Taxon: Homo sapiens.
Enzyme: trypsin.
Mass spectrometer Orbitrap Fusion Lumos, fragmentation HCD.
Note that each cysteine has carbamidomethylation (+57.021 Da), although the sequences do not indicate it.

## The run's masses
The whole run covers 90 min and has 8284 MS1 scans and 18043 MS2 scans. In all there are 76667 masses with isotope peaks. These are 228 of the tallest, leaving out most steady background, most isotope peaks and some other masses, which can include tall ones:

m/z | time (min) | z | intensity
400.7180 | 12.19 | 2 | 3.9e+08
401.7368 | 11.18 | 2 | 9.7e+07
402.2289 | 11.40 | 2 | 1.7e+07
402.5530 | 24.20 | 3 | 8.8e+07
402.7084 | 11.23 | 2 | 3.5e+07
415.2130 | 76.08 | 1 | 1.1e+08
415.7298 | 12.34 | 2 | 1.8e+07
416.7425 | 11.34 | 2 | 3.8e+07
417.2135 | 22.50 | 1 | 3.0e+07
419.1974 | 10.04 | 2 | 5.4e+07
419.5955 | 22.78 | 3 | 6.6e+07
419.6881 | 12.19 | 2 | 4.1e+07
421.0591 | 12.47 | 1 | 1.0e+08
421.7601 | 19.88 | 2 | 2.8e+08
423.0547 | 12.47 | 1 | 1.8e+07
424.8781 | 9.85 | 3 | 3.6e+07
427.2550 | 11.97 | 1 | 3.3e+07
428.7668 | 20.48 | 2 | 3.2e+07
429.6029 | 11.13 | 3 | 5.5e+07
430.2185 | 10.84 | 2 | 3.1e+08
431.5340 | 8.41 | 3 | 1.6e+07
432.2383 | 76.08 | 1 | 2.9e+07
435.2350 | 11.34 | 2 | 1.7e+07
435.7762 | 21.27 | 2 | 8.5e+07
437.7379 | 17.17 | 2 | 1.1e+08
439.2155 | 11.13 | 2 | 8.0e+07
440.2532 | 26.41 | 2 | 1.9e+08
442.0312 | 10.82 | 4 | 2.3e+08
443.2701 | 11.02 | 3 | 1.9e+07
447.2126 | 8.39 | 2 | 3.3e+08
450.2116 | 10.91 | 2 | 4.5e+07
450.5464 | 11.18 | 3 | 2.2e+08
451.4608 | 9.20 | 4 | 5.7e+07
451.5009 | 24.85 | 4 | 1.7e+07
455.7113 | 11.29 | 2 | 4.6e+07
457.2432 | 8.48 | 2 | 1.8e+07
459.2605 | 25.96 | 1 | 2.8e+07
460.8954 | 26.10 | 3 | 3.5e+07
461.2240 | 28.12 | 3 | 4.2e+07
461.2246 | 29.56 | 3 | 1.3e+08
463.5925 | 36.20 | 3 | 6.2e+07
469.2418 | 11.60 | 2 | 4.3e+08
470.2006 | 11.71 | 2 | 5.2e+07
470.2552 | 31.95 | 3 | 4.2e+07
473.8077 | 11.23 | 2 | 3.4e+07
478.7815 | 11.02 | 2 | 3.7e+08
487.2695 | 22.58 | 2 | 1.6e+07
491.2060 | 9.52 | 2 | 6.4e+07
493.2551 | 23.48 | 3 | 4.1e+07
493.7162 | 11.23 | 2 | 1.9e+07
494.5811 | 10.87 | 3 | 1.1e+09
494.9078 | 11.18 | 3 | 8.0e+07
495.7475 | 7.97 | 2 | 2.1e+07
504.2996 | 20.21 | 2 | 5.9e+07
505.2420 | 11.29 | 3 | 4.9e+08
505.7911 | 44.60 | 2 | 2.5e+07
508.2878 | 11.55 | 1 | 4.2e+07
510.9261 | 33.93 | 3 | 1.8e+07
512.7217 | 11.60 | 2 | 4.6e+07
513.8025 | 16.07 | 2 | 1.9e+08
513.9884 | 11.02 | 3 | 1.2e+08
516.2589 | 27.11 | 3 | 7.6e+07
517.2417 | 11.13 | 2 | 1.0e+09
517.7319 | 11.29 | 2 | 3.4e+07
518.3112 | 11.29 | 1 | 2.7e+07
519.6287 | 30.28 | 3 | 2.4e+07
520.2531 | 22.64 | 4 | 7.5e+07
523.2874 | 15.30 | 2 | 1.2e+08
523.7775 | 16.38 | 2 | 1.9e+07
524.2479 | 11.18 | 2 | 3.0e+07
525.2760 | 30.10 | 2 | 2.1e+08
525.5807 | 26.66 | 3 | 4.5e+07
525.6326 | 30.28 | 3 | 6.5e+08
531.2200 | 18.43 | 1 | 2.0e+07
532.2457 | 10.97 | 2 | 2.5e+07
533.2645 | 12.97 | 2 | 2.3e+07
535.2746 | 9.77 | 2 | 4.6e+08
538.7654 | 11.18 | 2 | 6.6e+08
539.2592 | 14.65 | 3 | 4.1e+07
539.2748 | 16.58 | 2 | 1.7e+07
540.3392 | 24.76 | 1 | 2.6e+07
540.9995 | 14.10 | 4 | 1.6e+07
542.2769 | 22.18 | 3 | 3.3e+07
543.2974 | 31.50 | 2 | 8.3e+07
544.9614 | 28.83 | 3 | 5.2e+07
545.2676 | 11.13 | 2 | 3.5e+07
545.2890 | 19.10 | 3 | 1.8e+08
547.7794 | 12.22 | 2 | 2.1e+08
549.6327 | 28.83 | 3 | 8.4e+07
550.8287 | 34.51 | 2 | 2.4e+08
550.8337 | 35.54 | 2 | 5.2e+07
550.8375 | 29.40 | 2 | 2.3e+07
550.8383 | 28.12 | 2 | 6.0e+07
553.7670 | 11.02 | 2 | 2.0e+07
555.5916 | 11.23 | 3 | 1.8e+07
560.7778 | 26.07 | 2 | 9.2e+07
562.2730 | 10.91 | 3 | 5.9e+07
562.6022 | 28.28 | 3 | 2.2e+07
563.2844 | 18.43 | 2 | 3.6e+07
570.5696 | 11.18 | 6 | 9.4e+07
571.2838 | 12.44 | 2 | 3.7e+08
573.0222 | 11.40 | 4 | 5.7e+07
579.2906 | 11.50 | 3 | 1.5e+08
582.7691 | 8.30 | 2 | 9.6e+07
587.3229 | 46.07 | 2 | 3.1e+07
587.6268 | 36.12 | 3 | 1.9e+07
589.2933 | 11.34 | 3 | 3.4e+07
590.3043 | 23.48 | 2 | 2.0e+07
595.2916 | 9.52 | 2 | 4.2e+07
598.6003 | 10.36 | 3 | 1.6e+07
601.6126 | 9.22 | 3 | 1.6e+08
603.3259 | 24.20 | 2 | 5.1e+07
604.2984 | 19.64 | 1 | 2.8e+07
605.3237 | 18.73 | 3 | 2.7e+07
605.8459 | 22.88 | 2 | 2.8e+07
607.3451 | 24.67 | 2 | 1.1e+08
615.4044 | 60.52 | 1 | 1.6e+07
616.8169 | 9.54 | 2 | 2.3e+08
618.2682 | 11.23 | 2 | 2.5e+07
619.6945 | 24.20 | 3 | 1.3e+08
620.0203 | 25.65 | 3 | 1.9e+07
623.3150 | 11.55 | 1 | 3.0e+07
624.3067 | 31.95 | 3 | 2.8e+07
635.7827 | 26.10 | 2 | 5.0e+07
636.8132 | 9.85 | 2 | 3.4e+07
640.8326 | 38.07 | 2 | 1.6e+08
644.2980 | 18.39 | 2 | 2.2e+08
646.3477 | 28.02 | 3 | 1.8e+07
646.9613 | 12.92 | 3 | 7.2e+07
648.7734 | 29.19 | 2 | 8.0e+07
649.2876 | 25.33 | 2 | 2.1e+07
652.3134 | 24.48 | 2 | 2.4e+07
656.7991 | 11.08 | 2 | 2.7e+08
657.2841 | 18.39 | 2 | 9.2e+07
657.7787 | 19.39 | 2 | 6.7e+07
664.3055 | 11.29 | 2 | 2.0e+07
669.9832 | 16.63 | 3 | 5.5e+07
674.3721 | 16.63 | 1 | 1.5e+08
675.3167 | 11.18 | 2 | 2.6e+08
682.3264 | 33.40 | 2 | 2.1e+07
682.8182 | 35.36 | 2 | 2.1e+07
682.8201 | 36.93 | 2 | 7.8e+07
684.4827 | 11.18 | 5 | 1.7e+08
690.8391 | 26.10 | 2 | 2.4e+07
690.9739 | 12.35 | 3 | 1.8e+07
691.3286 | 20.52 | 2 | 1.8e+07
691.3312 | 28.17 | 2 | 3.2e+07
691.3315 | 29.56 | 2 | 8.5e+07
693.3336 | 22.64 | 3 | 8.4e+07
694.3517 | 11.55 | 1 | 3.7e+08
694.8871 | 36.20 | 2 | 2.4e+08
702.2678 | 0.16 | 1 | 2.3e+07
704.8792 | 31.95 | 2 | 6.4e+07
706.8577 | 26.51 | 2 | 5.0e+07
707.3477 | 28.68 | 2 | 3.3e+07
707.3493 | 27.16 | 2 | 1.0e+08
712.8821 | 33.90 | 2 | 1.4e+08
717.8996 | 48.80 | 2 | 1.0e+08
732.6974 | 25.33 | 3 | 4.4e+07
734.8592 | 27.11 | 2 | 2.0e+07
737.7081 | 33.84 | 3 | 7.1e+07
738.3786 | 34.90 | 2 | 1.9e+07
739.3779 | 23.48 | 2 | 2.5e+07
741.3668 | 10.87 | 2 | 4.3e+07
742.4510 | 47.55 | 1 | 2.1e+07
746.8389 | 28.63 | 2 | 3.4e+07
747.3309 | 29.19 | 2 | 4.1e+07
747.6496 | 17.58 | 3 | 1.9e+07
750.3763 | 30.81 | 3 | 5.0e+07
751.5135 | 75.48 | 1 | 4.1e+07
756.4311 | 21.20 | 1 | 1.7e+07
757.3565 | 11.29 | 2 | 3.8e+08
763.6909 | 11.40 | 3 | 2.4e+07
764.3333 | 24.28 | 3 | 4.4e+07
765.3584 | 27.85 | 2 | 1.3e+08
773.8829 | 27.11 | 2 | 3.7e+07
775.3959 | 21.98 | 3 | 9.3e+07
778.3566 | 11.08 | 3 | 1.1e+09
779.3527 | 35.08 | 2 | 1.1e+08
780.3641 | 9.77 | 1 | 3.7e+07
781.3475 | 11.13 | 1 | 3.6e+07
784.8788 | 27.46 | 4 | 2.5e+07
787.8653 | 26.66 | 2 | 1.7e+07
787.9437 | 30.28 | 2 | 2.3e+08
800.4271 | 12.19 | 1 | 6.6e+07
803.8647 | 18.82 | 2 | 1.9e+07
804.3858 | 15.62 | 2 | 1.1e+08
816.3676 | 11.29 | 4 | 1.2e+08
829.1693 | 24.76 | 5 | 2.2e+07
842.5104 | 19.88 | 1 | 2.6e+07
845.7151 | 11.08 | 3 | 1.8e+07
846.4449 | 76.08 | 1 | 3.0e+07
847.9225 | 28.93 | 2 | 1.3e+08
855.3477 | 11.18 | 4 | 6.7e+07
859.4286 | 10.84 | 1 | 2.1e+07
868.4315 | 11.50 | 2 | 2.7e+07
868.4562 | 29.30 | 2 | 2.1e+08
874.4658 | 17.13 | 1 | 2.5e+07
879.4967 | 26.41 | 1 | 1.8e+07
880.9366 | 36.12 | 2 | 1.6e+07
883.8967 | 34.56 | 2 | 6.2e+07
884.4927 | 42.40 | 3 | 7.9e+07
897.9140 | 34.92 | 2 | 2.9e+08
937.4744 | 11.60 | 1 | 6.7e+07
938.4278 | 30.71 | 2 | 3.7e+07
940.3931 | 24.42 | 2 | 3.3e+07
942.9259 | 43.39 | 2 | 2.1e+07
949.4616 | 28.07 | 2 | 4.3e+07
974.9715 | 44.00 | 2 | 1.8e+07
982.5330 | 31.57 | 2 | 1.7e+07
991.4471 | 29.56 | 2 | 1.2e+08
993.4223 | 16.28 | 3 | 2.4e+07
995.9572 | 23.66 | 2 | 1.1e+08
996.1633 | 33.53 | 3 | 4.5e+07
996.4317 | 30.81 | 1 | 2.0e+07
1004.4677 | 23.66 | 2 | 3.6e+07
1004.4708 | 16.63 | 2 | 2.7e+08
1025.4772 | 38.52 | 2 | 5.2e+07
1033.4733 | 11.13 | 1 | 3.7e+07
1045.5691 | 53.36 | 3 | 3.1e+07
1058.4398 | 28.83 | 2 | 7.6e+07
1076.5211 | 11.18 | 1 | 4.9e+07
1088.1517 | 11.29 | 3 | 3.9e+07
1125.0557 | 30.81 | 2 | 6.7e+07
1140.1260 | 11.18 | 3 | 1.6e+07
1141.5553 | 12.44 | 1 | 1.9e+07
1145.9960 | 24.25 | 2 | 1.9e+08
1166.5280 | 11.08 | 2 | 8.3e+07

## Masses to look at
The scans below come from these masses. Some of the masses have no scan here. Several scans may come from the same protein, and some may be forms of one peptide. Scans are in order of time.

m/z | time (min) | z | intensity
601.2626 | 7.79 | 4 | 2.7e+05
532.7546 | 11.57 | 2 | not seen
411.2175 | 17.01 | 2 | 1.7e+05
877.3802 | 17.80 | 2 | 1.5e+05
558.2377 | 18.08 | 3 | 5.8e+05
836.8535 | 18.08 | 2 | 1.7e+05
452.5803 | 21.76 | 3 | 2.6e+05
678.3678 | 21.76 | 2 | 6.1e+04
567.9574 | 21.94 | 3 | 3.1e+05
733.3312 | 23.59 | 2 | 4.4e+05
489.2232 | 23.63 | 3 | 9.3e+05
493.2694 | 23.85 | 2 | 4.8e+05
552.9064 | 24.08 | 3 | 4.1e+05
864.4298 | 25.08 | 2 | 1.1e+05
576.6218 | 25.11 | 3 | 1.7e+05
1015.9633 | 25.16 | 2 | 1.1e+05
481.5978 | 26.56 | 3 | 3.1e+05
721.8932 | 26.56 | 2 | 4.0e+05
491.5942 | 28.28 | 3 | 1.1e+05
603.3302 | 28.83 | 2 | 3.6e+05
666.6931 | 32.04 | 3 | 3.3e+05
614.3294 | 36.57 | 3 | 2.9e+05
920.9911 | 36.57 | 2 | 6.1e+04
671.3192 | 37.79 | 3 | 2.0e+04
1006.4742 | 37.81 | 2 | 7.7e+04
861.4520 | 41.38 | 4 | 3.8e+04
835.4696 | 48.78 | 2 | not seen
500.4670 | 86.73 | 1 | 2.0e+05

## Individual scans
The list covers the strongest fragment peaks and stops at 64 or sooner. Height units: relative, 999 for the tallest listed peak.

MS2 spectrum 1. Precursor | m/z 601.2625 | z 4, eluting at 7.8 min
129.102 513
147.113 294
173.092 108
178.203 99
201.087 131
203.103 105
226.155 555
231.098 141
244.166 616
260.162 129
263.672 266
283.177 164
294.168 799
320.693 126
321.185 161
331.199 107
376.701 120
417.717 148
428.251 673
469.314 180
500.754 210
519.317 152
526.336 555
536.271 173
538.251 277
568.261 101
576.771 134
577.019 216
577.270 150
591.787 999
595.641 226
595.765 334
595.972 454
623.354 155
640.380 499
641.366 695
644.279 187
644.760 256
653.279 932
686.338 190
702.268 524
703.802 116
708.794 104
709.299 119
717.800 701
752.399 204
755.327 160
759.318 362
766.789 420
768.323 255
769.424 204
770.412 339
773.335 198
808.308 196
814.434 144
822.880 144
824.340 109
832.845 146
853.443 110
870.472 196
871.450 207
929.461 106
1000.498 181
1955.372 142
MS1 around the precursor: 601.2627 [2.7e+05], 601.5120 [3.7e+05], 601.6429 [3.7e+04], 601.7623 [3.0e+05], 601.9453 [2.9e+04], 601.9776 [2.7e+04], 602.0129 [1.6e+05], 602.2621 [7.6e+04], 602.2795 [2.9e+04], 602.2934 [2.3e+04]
Fragment ions:
y1: 147.11
y2: 244.17
y4: 469.31
y5: 526.34
y5²⁺: 263.67
y6: 640.38
y6²⁺: 320.69
y7: 769.42
y8: 870.47
b2: 294.17
b4: 519.32
b4²⁺: 260.16
b7²⁺: 417.72
b12²⁺: 702.27
b13²⁺: 766.79
y1-H2O: 129.10
y2-H2O: 226.16
y6-NH3: 623.35
y7-NH3: 752.40
y7-NH3²⁺: 376.70
y8-NH3: 853.44
b10-H3PO4²⁺: 538.25
b11-H3PO4²⁺: 595.77
b12-H3PO4²⁺: 653.28
b13-H3PO4²⁺: 717.80
b14-H3PO4²⁺: 768.32
b14-H2O²⁺: 808.31
b15-H3PO4²⁺: 832.85
p-H3PO4⁴⁺: 576.77
internal-ET-CO: 203.10
internal-ET: 231.10
internal-PKG: 283.18
p-H3PO4⁴⁺ M+1: 577.02
p-H3PO4⁴⁺ M+2: 577.27
Assignment: RHPKGEEGS[Phospho]DDDETENGPKPK [fairly high]
Source protein: RNA polymerase-associated protein CTR9 homolog (CTR9, Q6PD62)

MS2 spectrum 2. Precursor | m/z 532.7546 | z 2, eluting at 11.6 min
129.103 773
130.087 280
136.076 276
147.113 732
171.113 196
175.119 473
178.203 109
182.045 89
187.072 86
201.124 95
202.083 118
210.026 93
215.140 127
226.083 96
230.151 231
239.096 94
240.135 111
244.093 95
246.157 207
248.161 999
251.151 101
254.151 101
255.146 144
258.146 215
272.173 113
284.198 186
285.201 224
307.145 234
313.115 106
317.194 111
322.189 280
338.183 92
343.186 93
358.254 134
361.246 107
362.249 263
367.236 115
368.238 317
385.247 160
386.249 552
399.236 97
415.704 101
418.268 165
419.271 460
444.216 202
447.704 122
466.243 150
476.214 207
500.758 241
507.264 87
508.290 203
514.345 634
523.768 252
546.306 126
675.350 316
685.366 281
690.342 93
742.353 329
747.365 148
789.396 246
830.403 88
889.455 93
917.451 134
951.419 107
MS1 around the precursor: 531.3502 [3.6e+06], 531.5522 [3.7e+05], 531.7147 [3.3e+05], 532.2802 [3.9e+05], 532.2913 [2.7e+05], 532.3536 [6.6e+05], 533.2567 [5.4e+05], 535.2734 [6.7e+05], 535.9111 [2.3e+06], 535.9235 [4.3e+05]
Fragment ions:
y1: 147.11
y5: 690.34
y6: 747.37
y7²⁺: 447.70
y8: 951.42
y8²⁺: 476.21
b2: 171.11
y1-H2O: 129.10
y1-NH3: 130.09
y7-CH4SO: 830.40
y7-CH4SO²⁺: 415.70
y8-CH4SO²⁺: 444.22
b3-CH4SO: 254.15
p-CH4SO²⁺: 500.76
Assignment: LGM[Oxidation]GHCFVK [fairly high]
Source protein: RNA polymerase-associated protein CTR9 homolog (CTR9, Q6PD62)

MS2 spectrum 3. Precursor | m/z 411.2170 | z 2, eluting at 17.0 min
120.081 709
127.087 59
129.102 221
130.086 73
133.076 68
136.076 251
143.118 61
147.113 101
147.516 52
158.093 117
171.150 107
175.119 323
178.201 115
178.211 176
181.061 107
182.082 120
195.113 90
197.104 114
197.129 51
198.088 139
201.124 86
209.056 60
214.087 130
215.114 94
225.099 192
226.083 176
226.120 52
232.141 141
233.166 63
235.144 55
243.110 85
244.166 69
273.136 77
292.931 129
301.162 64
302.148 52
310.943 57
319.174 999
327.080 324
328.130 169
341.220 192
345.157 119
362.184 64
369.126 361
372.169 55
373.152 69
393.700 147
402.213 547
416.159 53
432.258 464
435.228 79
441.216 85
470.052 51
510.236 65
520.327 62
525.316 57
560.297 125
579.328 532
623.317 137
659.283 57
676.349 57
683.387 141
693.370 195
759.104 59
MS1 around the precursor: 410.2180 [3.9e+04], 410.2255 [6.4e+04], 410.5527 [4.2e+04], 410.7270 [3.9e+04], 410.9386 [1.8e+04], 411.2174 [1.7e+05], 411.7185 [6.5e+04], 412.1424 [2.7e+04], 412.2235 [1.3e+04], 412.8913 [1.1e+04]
Fragment ions:
y1: 175.12
y2: 232.14
y3: 319.17
y4: 432.26
y5: 579.33
y6: 693.37
b2: 243.11
y1-NH3: 158.09
y3-H2O: 301.16
y3-NH3: 302.15
y6-NH3: 676.35
b2-H2O: 225.10
b2-NH3: 226.08
b3-H2O: 372.17
b3-NH3: 373.15
a2: 215.11
a3: 362.18
p-H2O²⁺: 402.21
internal-LS: 201.12
F immonium: 120.08
Assignment: QNFLSGR [high]
Source protein: Putative ATP-dependent RNA helicase DHX57 (DHX57, Q6P158)

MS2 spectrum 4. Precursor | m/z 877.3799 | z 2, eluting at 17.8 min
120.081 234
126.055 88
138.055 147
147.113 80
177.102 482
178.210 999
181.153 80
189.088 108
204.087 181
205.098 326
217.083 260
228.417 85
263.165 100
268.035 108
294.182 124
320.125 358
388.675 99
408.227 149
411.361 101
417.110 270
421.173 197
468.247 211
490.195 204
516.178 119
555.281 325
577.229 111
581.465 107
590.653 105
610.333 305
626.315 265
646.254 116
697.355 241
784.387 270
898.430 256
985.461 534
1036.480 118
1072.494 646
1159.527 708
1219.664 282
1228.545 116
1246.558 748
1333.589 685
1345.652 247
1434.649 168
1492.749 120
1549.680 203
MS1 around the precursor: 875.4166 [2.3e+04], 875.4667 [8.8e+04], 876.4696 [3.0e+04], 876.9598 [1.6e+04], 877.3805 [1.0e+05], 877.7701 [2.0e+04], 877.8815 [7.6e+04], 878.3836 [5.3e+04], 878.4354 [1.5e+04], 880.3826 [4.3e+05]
Fragment ions:
y1: 147.11
y2: 294.18
y4: 468.25
y5: 555.28
y6: 626.32
y7: 697.36
y8: 784.39
y9: 898.43
y10: 985.46
y11: 1072.49
y12: 1159.53
y13: 1246.56
y14: 1333.59
y15: 1434.65
y16: 1549.68
b2: 205.10
b3: 320.13
b4: 421.17
y13-H2O: 1228.55
b5-H2O: 490.20
b6-H2O: 577.23
a2: 177.10
internal-TS: 189.09
internal-DT: 217.08
F immonium: 120.08
Assignment: GFDTSSSSSNSAASSSFK [high]
Source protein: Nuclear pore complex protein Nup153 (NUP153, P49790)

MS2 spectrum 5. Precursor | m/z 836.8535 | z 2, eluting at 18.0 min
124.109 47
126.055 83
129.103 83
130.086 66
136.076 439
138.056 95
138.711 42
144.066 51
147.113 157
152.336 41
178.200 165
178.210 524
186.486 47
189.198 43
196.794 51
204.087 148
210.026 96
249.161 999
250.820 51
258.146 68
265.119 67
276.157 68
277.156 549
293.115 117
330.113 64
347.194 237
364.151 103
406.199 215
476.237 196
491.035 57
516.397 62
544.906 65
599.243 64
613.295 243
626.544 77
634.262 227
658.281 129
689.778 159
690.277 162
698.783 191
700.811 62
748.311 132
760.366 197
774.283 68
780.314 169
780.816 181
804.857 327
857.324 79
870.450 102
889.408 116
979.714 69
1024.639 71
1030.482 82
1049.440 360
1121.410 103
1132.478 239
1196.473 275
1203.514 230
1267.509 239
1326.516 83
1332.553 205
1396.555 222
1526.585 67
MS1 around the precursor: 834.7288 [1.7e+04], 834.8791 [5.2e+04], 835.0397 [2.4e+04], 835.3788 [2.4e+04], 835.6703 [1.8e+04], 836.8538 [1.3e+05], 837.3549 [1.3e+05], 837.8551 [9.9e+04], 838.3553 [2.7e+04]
Fragment ions:
y1: 147.11
y2: 276.16
y3: 347.19
y4: 476.24
y5: 613.30
y6: 760.37
y7: 889.41
y8: 1049.44
y9: 1196.47
y10: 1267.51
y10²⁺: 634.26
y11: 1396.56
y11²⁺: 698.78
y12²⁺: 780.31
b2: 277.16
b3: 406.20
b9²⁺: 599.24
b10: 1326.52
b12: 1526.59
y1-H2O: 129.10
y1-NH3: 130.09
y2-H2O: 258.15
y9-CH4SO: 1132.48
y10-CH4SO: 1203.51
y11-CH4SO: 1332.55
y11-H2O²⁺: 689.78
y12-CH4SO²⁺: 748.31
b11-H2O²⁺: 690.28
a2: 249.16
p-CH4SO²⁺: 804.86
internal-YE-CO: 265.12
internal-YE: 293.12
internal-YEA: 364.15
Y immonium: 136.08
y12²⁺ M+1: 780.82
Assignment: LYEAM[Oxidation]CEFHEAEK [high]
Source protein: RNA polymerase-associated protein CTR9 homolog (CTR9, Q6PD62)

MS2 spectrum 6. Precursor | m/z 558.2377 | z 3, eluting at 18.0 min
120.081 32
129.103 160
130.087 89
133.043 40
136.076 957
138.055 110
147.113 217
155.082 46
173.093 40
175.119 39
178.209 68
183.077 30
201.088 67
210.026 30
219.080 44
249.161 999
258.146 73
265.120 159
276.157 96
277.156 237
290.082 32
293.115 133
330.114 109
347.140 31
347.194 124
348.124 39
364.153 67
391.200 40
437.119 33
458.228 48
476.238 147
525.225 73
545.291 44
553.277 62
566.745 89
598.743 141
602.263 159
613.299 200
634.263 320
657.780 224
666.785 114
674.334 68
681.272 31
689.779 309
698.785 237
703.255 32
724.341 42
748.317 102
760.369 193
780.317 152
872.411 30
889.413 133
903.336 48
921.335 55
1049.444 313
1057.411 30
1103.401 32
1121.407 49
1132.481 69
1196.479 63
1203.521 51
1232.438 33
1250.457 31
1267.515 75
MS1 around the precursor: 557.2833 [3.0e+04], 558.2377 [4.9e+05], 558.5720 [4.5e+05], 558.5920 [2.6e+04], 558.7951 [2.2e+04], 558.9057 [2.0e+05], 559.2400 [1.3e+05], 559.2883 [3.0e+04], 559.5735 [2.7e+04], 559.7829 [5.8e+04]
The same neutral mass as scan 5, in a different charge state and at about the same time. Shared peaks include that scan's y6, y7, y8, y9, y10, y10²⁺, y11²⁺ and y12²⁺.
Fragment ions:
y1: 147.11
y2: 276.16
y3: 347.19
y4: 476.24
y5: 613.30
y6: 760.37
y7: 889.41
y8: 1049.44
y8²⁺: 525.23
y9: 1196.48
y9²⁺: 598.74
y10: 1267.52
y10²⁺: 634.26
y11²⁺: 698.79
y12²⁺: 780.32
b2: 277.16
y1-H2O: 129.10
y1-NH3: 130.09
y2-H2O: 258.15
y4-H2O: 458.23
y9-CH4SO: 1132.48
y9-CH4SO²⁺: 566.75
y10-CH4SO: 1203.52
y10-CH4SO²⁺: 602.26
y11-CH4SO²⁺: 666.79
y11-H2O²⁺: 689.78
y12-CH4SO²⁺: 748.32
a2: 249.16
internal-EA-CO: 173.09
internal-EA-H2O: 183.08
internal-EA: 201.09
internal-AM[Oxidation]: 219.08
internal-YE-CO: 265.12
internal-CE: 290.08
internal-YE: 293.12
internal-EAM[Oxidation]-H2O: 330.11
internal-EAM[Oxidation]: 348.12
internal-YEA: 364.15
internal-M[Oxidation]CE: 437.12
F immonium: 120.08
C(cam) immonium: 133.04
Y immonium: 136.08
Assignment: LYEAM[Oxidation]CEFHEAEK [high]
Source protein: RNA polymerase-associated protein CTR9 homolog (CTR9, Q6PD62)

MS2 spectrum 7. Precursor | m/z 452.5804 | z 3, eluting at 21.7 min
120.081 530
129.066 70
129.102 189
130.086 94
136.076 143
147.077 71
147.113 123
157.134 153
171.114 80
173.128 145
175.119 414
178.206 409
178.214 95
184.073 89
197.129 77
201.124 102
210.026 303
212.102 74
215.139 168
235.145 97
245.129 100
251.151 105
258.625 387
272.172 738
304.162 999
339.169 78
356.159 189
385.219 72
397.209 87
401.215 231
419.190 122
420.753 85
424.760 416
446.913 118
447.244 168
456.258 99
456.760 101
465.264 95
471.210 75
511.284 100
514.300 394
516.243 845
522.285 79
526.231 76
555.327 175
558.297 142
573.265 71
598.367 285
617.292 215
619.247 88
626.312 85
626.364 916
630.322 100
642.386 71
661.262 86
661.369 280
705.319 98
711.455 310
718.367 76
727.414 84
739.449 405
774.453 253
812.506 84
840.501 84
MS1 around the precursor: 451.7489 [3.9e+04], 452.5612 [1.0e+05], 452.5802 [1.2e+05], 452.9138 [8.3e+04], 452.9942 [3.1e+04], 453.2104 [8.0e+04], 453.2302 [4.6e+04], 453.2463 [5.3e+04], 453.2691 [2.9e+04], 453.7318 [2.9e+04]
Fragment ions:
y1: 175.12
y2: 304.16
y3: 419.19
y4: 516.24
y4²⁺: 258.63
y5: 617.29
b3: 385.22
b5: 555.33
b6: 626.36
b7: 739.45
b8: 840.50
b8²⁺: 420.75
a6: 598.37
a7: 711.46
a8: 812.51
Assignment: LRDLGALTPDER [high]
Source protein: Putative ATP-dependent RNA helicase DHX57 (DHX57, Q6P158)

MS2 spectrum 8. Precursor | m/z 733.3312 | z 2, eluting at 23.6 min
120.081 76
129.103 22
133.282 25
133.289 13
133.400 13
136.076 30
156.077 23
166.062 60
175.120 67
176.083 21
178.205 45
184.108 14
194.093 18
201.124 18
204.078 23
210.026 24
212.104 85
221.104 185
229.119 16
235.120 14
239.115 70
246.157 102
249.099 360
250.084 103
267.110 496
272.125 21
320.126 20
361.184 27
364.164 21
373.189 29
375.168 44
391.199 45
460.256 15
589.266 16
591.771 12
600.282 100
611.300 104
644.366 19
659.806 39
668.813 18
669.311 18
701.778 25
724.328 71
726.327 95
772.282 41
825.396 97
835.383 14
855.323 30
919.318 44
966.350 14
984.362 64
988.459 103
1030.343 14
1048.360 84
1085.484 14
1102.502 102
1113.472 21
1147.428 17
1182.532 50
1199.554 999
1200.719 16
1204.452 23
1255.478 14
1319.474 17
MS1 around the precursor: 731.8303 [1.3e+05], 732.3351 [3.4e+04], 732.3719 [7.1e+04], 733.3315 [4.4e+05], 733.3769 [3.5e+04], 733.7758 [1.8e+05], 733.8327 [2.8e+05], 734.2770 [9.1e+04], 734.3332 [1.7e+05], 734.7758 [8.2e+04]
Fragment ions:
y1: 175.12
y4: 611.30
y5: 726.33
y6: 825.40
y7: 988.46
y8: 1102.50
y9: 1199.55
y9²⁺: 600.28
y10²⁺: 668.81
b2: 267.11
b3: 364.16
y8-NH3: 1085.48
y9-NH3: 1182.53
y9-NH3²⁺: 591.77
y10-H2O²⁺: 659.81
b2-H2O: 249.10
a2: 239.12
p-H2O²⁺: 724.33
internal-PN-CO: 184.11
internal-PN: 212.10
internal-HP: 235.12
internal-PNY: 375.17
internal-PNYVD: 589.27
Y immonium: 136.08
y10²⁺ M+1: 669.31
Assignment: EHPNYVDCYLR [high]
Source protein: RNA polymerase-associated protein CTR9 homolog (CTR9, Q6PD62)

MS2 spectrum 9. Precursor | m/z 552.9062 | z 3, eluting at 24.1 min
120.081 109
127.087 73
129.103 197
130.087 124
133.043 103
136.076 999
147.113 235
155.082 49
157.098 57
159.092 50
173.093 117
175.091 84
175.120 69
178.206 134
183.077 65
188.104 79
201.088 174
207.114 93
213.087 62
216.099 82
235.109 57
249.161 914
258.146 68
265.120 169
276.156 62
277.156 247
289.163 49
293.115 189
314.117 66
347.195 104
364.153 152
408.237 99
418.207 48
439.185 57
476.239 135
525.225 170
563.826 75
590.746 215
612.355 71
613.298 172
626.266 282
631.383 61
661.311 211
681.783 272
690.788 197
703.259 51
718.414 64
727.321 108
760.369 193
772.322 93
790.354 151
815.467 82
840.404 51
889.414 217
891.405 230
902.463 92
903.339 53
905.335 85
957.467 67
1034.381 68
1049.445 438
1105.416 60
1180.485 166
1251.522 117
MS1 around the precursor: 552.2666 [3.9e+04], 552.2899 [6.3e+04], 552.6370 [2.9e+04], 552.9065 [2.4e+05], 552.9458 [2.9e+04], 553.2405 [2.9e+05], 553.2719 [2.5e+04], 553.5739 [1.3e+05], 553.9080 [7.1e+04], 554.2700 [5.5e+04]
Compared with scan 6, this peptide measures about 15.99 Da lighter. The peaks in common include that scan's y2, y3, y4, y5, y6, y7, y8 and y8²⁺. Shifted by that mass, divided by the ion's charge: scan 6's y9 to 1180.49, y9²⁺ to 590.75, y10 to 1251.52, y10²⁺ to 626.27, y11²⁺ to 690.79.
Fragment ions:
y1: 147.11
y2: 276.16
y3: 347.20
y4: 476.24
y5: 613.30
y6: 760.37
y7: 889.41
y8: 1049.45
y8²⁺: 525.23
y9: 1180.49
y9²⁺: 590.75
y10: 1251.52
y10²⁺: 626.27
y11²⁺: 690.79
y12²⁺: 772.32
b2: 277.16
y1-H2O: 129.10
y1-NH3: 130.09
y2-H2O: 258.15
y11-H2O²⁺: 681.78
a2: 249.16
internal-EA-CO: 173.09
internal-EA-H2O: 183.08
internal-EA: 201.09
internal-YE-CO: 265.12
internal-YE: 293.12
internal-YEA: 364.15
F immonium: 120.08
C(cam) immonium: 133.04
Y immonium: 136.08
Assignment: LYEAMCEFHEAEK [high]
Source protein: RNA polymerase-associated protein CTR9 homolog (CTR9, Q6PD62)

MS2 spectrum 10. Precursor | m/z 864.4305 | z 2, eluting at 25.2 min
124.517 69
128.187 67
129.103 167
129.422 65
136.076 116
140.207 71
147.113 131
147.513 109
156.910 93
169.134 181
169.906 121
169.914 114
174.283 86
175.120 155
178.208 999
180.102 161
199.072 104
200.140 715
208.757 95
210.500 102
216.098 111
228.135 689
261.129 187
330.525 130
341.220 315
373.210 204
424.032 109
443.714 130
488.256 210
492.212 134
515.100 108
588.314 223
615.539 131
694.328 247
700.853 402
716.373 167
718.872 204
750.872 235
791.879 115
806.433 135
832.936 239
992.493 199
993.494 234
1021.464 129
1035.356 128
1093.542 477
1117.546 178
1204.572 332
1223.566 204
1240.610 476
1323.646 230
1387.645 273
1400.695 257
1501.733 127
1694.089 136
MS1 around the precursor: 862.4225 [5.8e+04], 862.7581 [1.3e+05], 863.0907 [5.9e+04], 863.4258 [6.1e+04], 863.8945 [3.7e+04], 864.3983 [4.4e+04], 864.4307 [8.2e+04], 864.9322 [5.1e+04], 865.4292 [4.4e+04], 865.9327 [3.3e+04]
Fragment ions:
y1: 147.11
y7: 806.43
y9: 992.49
y10: 1093.54
y11: 1240.61
y12: 1387.65
y12²⁺: 694.33
y13²⁺: 750.87
b2: 228.14
b3: 341.22
b4: 488.26
b11: 1223.57
y1-H2O: 129.10
y12-CH4SO: 1323.65
y13-CH4SO²⁺: 718.87
a2: 200.14
y9 M+1: 993.49
Assignment: NILM[Oxidation]FTGETEATKEK [high]
Source protein: RNA polymerase-associated protein CTR9 homolog (CTR9, Q6PD62)

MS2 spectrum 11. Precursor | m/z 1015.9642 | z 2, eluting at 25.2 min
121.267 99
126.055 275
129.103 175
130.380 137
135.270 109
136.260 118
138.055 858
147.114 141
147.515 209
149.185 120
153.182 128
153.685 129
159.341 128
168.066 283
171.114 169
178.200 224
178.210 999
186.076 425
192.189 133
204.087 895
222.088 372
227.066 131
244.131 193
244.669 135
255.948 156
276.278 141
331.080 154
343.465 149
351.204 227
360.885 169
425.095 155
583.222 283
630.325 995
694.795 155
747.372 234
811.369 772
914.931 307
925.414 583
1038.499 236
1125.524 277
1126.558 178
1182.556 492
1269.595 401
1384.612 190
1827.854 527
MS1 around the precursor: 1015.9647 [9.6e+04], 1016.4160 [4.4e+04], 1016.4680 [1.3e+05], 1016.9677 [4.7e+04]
Fragment ions:
y1: 147.11
y3: 351.20
y7: 811.37
y8: 925.41
y9: 1038.50
y10: 1125.52
y11: 1182.56
y12: 1269.60
y13: 1384.61
b2: 171.11
y1-H2O: 129.10
y7-CH4SO: 747.37
HexNAc fragment oxonium: 138.06
HexNAc-2H2O oxonium: 168.07
HexNAc-H2O oxonium: 186.08
HexNAc oxonium: 204.09
Y0: 1827.85
internal-GVS: 244.13
Assignment: IGVSSDSGSINPM[Oxidation]SEGFK, carrying O-linked sugar of composition HexNAc1 (+203.079 Da) at an undetermined site [fairly high]
Source protein: Nuclear pore complex protein Nup153 (NUP153, P49790)

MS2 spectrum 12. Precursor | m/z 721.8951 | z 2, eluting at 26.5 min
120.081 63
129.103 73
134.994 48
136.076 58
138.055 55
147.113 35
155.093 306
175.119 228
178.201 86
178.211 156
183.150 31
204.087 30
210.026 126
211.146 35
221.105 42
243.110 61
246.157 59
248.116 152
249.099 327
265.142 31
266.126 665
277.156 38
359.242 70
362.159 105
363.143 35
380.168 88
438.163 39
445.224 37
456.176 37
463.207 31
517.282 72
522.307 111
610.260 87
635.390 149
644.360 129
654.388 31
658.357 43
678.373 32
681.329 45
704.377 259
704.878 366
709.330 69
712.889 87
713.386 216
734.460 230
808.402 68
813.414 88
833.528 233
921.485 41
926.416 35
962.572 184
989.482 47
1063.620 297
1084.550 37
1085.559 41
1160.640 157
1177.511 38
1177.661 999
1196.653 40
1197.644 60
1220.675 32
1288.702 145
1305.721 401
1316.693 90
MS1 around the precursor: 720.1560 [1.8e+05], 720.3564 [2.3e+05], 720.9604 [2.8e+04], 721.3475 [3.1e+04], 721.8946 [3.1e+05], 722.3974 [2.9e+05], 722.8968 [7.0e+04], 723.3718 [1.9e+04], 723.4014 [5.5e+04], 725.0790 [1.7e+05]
Fragment ions:
y1: 175.12
y2: 246.16
y3: 359.24
y4: 522.31
y5: 635.39
y6: 734.46
y7: 833.53
y8: 962.57
y9: 1063.62
y10: 1177.66
y11: 1305.72
b2: 266.13
b3: 380.17
b5: 610.26
b6: 709.33
b7: 808.40
b8: 921.49
b9: 1084.55
y10-NH3: 1160.64
y11-NH3: 1288.70
y11-H2O²⁺: 644.36
b2-H2O: 248.12
b2-NH3: 249.10
b3-H2O: 362.16
b3-NH3: 363.14
b4-H2O: 463.21
p-H2O²⁺: 712.89
p-NH3²⁺: 713.39
internal-QN: 243.11
internal-LY: 277.16
Y immonium: 136.08
b9 M+1: 1085.56
Assignment: HQNTEVVLYLAR [high]
Source protein: RNA polymerase-associated protein CTR9 homolog (CTR9, Q6PD62)

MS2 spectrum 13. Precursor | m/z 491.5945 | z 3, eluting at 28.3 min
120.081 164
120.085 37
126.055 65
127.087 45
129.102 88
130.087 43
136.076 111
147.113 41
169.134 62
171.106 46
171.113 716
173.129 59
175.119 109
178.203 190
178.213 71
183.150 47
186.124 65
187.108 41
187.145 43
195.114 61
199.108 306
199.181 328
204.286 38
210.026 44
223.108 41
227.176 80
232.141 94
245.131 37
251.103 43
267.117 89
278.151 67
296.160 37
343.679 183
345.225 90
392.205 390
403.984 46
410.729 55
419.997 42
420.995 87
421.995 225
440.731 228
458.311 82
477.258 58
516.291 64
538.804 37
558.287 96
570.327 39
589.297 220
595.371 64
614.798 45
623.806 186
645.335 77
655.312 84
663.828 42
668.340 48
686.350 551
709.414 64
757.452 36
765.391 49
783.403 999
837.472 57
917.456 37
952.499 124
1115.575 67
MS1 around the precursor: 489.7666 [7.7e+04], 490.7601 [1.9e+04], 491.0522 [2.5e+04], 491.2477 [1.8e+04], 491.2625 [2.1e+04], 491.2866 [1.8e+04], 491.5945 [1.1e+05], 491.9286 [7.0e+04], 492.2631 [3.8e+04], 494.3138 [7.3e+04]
Fragment ions:
y1: 175.12
y2: 232.14
y3: 345.23
y4: 458.31
y5: 595.37
y6: 709.41
y7: 837.47
y8: 952.50
y9²⁺: 558.29
y10²⁺: 623.81
b2: 227.18
y7-NH3²⁺: 410.73
y10-H2O²⁺: 614.80
a2: 199.18
Y immonium: 136.08
Assignment: IIMYDQNHLLGR [high]
Source protein: RNA polymerase-associated protein CTR9 homolog (CTR9, Q6PD62)

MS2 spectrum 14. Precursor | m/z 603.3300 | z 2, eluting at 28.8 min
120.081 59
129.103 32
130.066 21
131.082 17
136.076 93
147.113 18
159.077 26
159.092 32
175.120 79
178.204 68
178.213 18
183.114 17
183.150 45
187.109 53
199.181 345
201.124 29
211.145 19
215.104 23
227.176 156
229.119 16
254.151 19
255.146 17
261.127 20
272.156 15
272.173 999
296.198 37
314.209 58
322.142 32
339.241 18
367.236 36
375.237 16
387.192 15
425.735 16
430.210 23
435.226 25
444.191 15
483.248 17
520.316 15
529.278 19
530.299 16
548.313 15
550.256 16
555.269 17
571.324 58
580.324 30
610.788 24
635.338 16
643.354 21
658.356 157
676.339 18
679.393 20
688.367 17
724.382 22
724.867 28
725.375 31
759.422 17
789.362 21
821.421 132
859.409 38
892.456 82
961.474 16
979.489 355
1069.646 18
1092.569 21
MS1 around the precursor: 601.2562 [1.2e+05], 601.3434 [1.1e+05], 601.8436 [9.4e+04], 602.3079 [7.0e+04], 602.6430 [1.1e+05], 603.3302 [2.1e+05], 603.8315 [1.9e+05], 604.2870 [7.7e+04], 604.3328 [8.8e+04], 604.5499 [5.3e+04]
Fragment ions:
y1: 175.12
y2: 272.17
y5: 571.32
y6: 658.36
y7: 821.42
y8: 892.46
y9: 979.49
y10: 1092.57
b2: 227.18
b3: 314.21
b5: 548.31
b6: 635.34
y2-NH3: 255.15
y9-H2O: 961.47
b3-H2O: 296.20
b4-H2O: 367.24
b5-H2O: 530.30
b7-H2O: 688.37
a2: 199.18
a5: 520.32
internal-SA-CO: 131.08
internal-SA: 159.08
internal-LS-H2O: 183.11
internal-LS: 201.12
internal-ID: 229.12
internal-SAY: 322.14
internal-SAID: 387.19
internal-LSAY: 435.23
Y immonium: 136.08
Assignment: LLSAYSAIDPR [high]
Source protein: Terminal uridylyltransferase 7 (TUT7, Q5VYS8)

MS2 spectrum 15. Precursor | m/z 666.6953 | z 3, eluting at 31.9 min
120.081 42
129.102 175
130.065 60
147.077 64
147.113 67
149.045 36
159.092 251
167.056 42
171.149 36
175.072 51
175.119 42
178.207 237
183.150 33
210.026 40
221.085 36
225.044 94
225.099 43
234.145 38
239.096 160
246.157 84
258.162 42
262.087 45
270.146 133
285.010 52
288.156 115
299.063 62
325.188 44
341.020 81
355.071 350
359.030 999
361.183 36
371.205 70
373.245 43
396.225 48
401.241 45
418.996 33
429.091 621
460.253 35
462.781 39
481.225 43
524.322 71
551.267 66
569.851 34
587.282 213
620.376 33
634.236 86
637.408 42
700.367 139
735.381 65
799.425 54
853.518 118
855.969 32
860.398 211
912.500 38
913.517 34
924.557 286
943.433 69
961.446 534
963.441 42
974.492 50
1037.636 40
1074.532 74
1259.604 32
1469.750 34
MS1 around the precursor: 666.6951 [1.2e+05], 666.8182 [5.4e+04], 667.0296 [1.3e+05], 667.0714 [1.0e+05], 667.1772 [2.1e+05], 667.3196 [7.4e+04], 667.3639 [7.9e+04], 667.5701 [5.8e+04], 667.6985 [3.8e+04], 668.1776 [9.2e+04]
Fragment ions:
y1: 147.11
y2: 234.15
y3: 371.21
y5: 587.28
y6: 700.37
y7: 860.40
y8: 961.45
y8²⁺: 481.23
y9: 1074.53
y11: 1259.60
y13: 1469.75
y13²⁺: 735.38
y14²⁺: 799.43
y15²⁺: 855.97
y16²⁺: 912.50
b2: 175.07
b3: 288.16
b4: 401.24
b8: 853.52
b9: 924.56
b9²⁺: 462.78
b10: 1037.64
b11²⁺: 569.85
y1-H2O: 129.10
y8-H2O: 943.43
b3-H2O: 270.15
a2: 147.08
a4: 373.25
internal-PLN: 325.19
internal-PLNA: 396.23
Assignment: SSLLKPLNAITCISEHSK [high]
Source protein: Terminal uridylyltransferase 7 (TUT7, Q5VYS8)

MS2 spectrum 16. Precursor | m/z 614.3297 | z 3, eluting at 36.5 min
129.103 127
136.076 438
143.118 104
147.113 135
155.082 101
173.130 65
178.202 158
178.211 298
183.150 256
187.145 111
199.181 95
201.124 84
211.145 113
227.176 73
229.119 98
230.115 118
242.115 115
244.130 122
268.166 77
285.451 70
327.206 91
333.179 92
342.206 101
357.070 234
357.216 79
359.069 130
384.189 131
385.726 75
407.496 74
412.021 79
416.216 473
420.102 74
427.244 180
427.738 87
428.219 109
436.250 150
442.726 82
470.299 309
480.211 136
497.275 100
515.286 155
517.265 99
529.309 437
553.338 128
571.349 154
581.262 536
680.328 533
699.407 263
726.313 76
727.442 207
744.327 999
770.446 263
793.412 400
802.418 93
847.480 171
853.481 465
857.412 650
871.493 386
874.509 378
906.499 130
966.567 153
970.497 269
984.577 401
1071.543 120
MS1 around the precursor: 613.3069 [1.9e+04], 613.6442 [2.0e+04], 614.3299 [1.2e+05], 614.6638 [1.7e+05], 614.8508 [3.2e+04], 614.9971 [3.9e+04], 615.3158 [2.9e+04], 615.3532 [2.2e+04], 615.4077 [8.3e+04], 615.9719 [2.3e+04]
Fragment ions:
y1: 147.11
y3: 333.18
y4: 480.21
y5: 581.26
y6: 744.33
y7: 857.41
y8: 970.50
y9: 1071.54
b2: 244.13
b3: 357.22
b4: 470.30
b5: 571.35
b6: 699.41
b7: 770.45
b7²⁺: 385.73
b8: 871.49
b8²⁺: 436.25
b9: 984.58
y1-H2O: 129.10
y4-CH4SO: 416.22
y5-CH4SO: 517.27
y6-CH4SO: 680.33
y6-H2O: 726.31
y7-CH4SO: 793.41
y8-CH4SO: 906.50
b5-H2O: 553.34
b8-H2O: 853.48
b8-H2O²⁺: 427.24
b8-NH3²⁺: 427.74
b9-H2O: 966.57
internal-LI-CO: 199.18
internal-DL-CO: 201.12
internal-LI: 227.18
internal-DL: 229.12
internal-TQ: 230.12
internal-DLI: 342.21
Y immonium: 136.08
Assignment: KDLITQATLLYTM[Oxidation]ADK [high]
Source protein: RNA polymerase-associated protein CTR9 homolog (CTR9, Q6PD62)

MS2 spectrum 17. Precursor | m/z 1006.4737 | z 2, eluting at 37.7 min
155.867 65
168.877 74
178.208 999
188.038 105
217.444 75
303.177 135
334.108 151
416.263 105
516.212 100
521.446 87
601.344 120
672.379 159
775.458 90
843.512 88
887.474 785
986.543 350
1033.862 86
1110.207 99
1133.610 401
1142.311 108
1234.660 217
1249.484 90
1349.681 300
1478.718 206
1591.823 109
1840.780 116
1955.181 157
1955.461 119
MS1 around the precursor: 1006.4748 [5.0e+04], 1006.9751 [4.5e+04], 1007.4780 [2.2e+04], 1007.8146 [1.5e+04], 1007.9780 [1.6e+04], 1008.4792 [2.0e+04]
Fragment ions:
y2: 303.18
y3: 416.26
y5: 601.34
y6: 672.38
y8: 887.47
y9: 986.54
y10: 1133.61
y11: 1234.66
y12: 1349.68
y13: 1478.72
y14: 1591.82
b3: 334.11
b5-H2O: 516.21
Assignment: GM[Oxidation]ESLEDTFVSQANALQR [high]
Source protein: Putative ATP-dependent RNA helicase DHX57 (DHX57, Q6P158)

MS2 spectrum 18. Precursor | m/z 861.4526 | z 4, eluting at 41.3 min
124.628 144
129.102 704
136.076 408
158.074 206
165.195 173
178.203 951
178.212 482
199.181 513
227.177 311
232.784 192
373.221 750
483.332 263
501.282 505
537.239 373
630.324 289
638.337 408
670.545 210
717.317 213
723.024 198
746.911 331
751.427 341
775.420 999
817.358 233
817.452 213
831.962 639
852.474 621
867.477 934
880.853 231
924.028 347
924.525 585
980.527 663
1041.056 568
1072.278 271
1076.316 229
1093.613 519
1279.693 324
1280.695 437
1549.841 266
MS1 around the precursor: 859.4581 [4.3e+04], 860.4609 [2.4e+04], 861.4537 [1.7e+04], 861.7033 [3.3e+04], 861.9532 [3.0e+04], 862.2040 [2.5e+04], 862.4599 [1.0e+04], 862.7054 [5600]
Fragment ions:
y3: 373.22
y4: 501.28
y5: 638.34
y6: 751.43
y7: 852.47
y8: 980.53
y9: 1093.61
y10: 1279.69
y12²⁺: 746.91
y13: 1549.84
y13²⁺: 775.42
y14²⁺: 831.96
y15²⁺: 867.48
y16²⁺: 924.03
y18²⁺: 1041.06
b2: 227.18
b4: 483.33
a2: 199.18
Y immonium: 136.08
y16²⁺ M+1: 924.53
y10 M+1: 1280.70
Assignment: ILKQPSTQSDTYSM[Oxidation]LALGNVWLQTLHQPTR [high]
Source protein: RNA polymerase-associated protein CTR9 homolog (CTR9, Q6PD62)

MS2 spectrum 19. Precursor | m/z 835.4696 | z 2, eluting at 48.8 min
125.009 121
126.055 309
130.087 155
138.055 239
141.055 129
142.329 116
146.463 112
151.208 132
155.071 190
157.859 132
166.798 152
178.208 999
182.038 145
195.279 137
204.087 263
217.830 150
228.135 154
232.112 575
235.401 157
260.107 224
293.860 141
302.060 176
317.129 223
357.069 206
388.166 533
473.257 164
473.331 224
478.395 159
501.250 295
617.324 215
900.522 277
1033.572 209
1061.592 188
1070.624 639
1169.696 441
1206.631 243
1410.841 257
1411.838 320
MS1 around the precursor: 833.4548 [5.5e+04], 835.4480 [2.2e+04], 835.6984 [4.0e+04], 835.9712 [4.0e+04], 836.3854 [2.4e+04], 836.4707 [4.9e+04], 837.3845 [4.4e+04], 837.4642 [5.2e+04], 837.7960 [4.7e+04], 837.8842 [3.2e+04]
Fragment ions:
y5: 617.32
y8: 900.52
y10: 1070.62
y11: 1169.70
y14: 1410.84
b2: 260.11
b3: 317.13
b4: 388.17
b5: 501.25
y1-NH3: 130.09
a2: 232.11
a5: 473.26
internal-LN: 228.14
y14 M+1: 1411.84
Assignment: CVGALVGLAVLELNNK [fairly high]
Source protein: RNA polymerase-associated protein CTR9 homolog (CTR9, Q6PD62)

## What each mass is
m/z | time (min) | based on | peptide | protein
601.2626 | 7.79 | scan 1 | RHPKGEEGS[Phospho]DDDETENGPKPK | CTR9
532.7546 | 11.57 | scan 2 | LGM[Oxidation]GHCFVK | CTR9
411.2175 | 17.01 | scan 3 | QNFLSGR | DHX57
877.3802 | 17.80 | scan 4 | GFDTSSSSSNSAASSSFK | NUP153
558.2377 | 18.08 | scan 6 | LYEAM[Oxidation]CEFHEAEK | CTR9
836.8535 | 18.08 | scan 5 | LYEAM[Oxidation]CEFHEAEK | CTR9
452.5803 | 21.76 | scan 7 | LRDLGALTPDER | DHX57
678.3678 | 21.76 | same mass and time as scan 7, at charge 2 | LRDLGALTPDER | DHX57
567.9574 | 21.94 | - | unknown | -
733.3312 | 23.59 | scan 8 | EHPNYVDCYLR | CTR9
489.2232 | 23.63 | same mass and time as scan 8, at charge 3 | EHPNYVDCYLR | CTR9
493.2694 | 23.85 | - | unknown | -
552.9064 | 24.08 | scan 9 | LYEAMCEFHEAEK | CTR9
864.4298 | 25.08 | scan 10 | NILM[Oxidation]FTGETEATKEK | CTR9
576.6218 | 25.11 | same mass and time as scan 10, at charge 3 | NILM[Oxidation]FTGETEATKEK | CTR9
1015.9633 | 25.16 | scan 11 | IGVSSDSGSINPM[Oxidation]SEGFK, carrying O-linked sugar of composition HexNAc1 (+203.079 Da) at an undetermined site | NUP153
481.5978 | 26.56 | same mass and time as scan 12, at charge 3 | HQNTEVVLYLAR | CTR9
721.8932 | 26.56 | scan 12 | HQNTEVVLYLAR | CTR9
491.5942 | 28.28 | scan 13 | IIMYDQNHLLGR | CTR9
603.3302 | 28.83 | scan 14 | LLSAYSAIDPR | TUT7
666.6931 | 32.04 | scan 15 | SSLLKPLNAITCISEHSK | TUT7
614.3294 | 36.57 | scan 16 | KDLITQATLLYTM[Oxidation]ADK | CTR9
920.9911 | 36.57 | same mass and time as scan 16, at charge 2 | KDLITQATLLYTM[Oxidation]ADK | CTR9
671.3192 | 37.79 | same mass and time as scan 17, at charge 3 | GM[Oxidation]ESLEDTFVSQANALQR | DHX57
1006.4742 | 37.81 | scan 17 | GM[Oxidation]ESLEDTFVSQANALQR | DHX57
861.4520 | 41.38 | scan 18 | ILKQPSTQSDTYSM[Oxidation]LALGNVWLQTLHQPTR | CTR9
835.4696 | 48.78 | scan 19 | CVGALVGLAVLELNNK | CTR9
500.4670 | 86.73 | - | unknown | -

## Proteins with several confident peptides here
- Scans 1, 2, 5, 6, 8, 9, 10, 12, 13, 16, 18 and 19: 10 peptides of RNA polymerase-associated protein CTR9 homolog (CTR9, Q6PD62). These scans cover residues 107-134, 202-210, 231-246, 506-518, 526-536, 591-620, 714-725, 887-901 and 962-982 of its 1173 residues.
- Scans 3, 7 and 17: 3 peptides of Putative ATP-dependent RNA helicase DHX57 (DHX57, Q6P158). These scans cover residues 944-961, 1040-1051 and 1148-1154 of its 1386 residues.
- Scans 4 and 11: 2 peptides of Nuclear pore complex protein Nup153 (NUP153, P49790). These scans cover residues 887-904 and 934-951 of its 1475 residues.
- Scans 14 and 15: 2 peptides of Terminal uridylyltransferase 7 (TUT7, Q5VYS8). These scans cover residues 638-655 and 1133-1143 of its 1495 residues.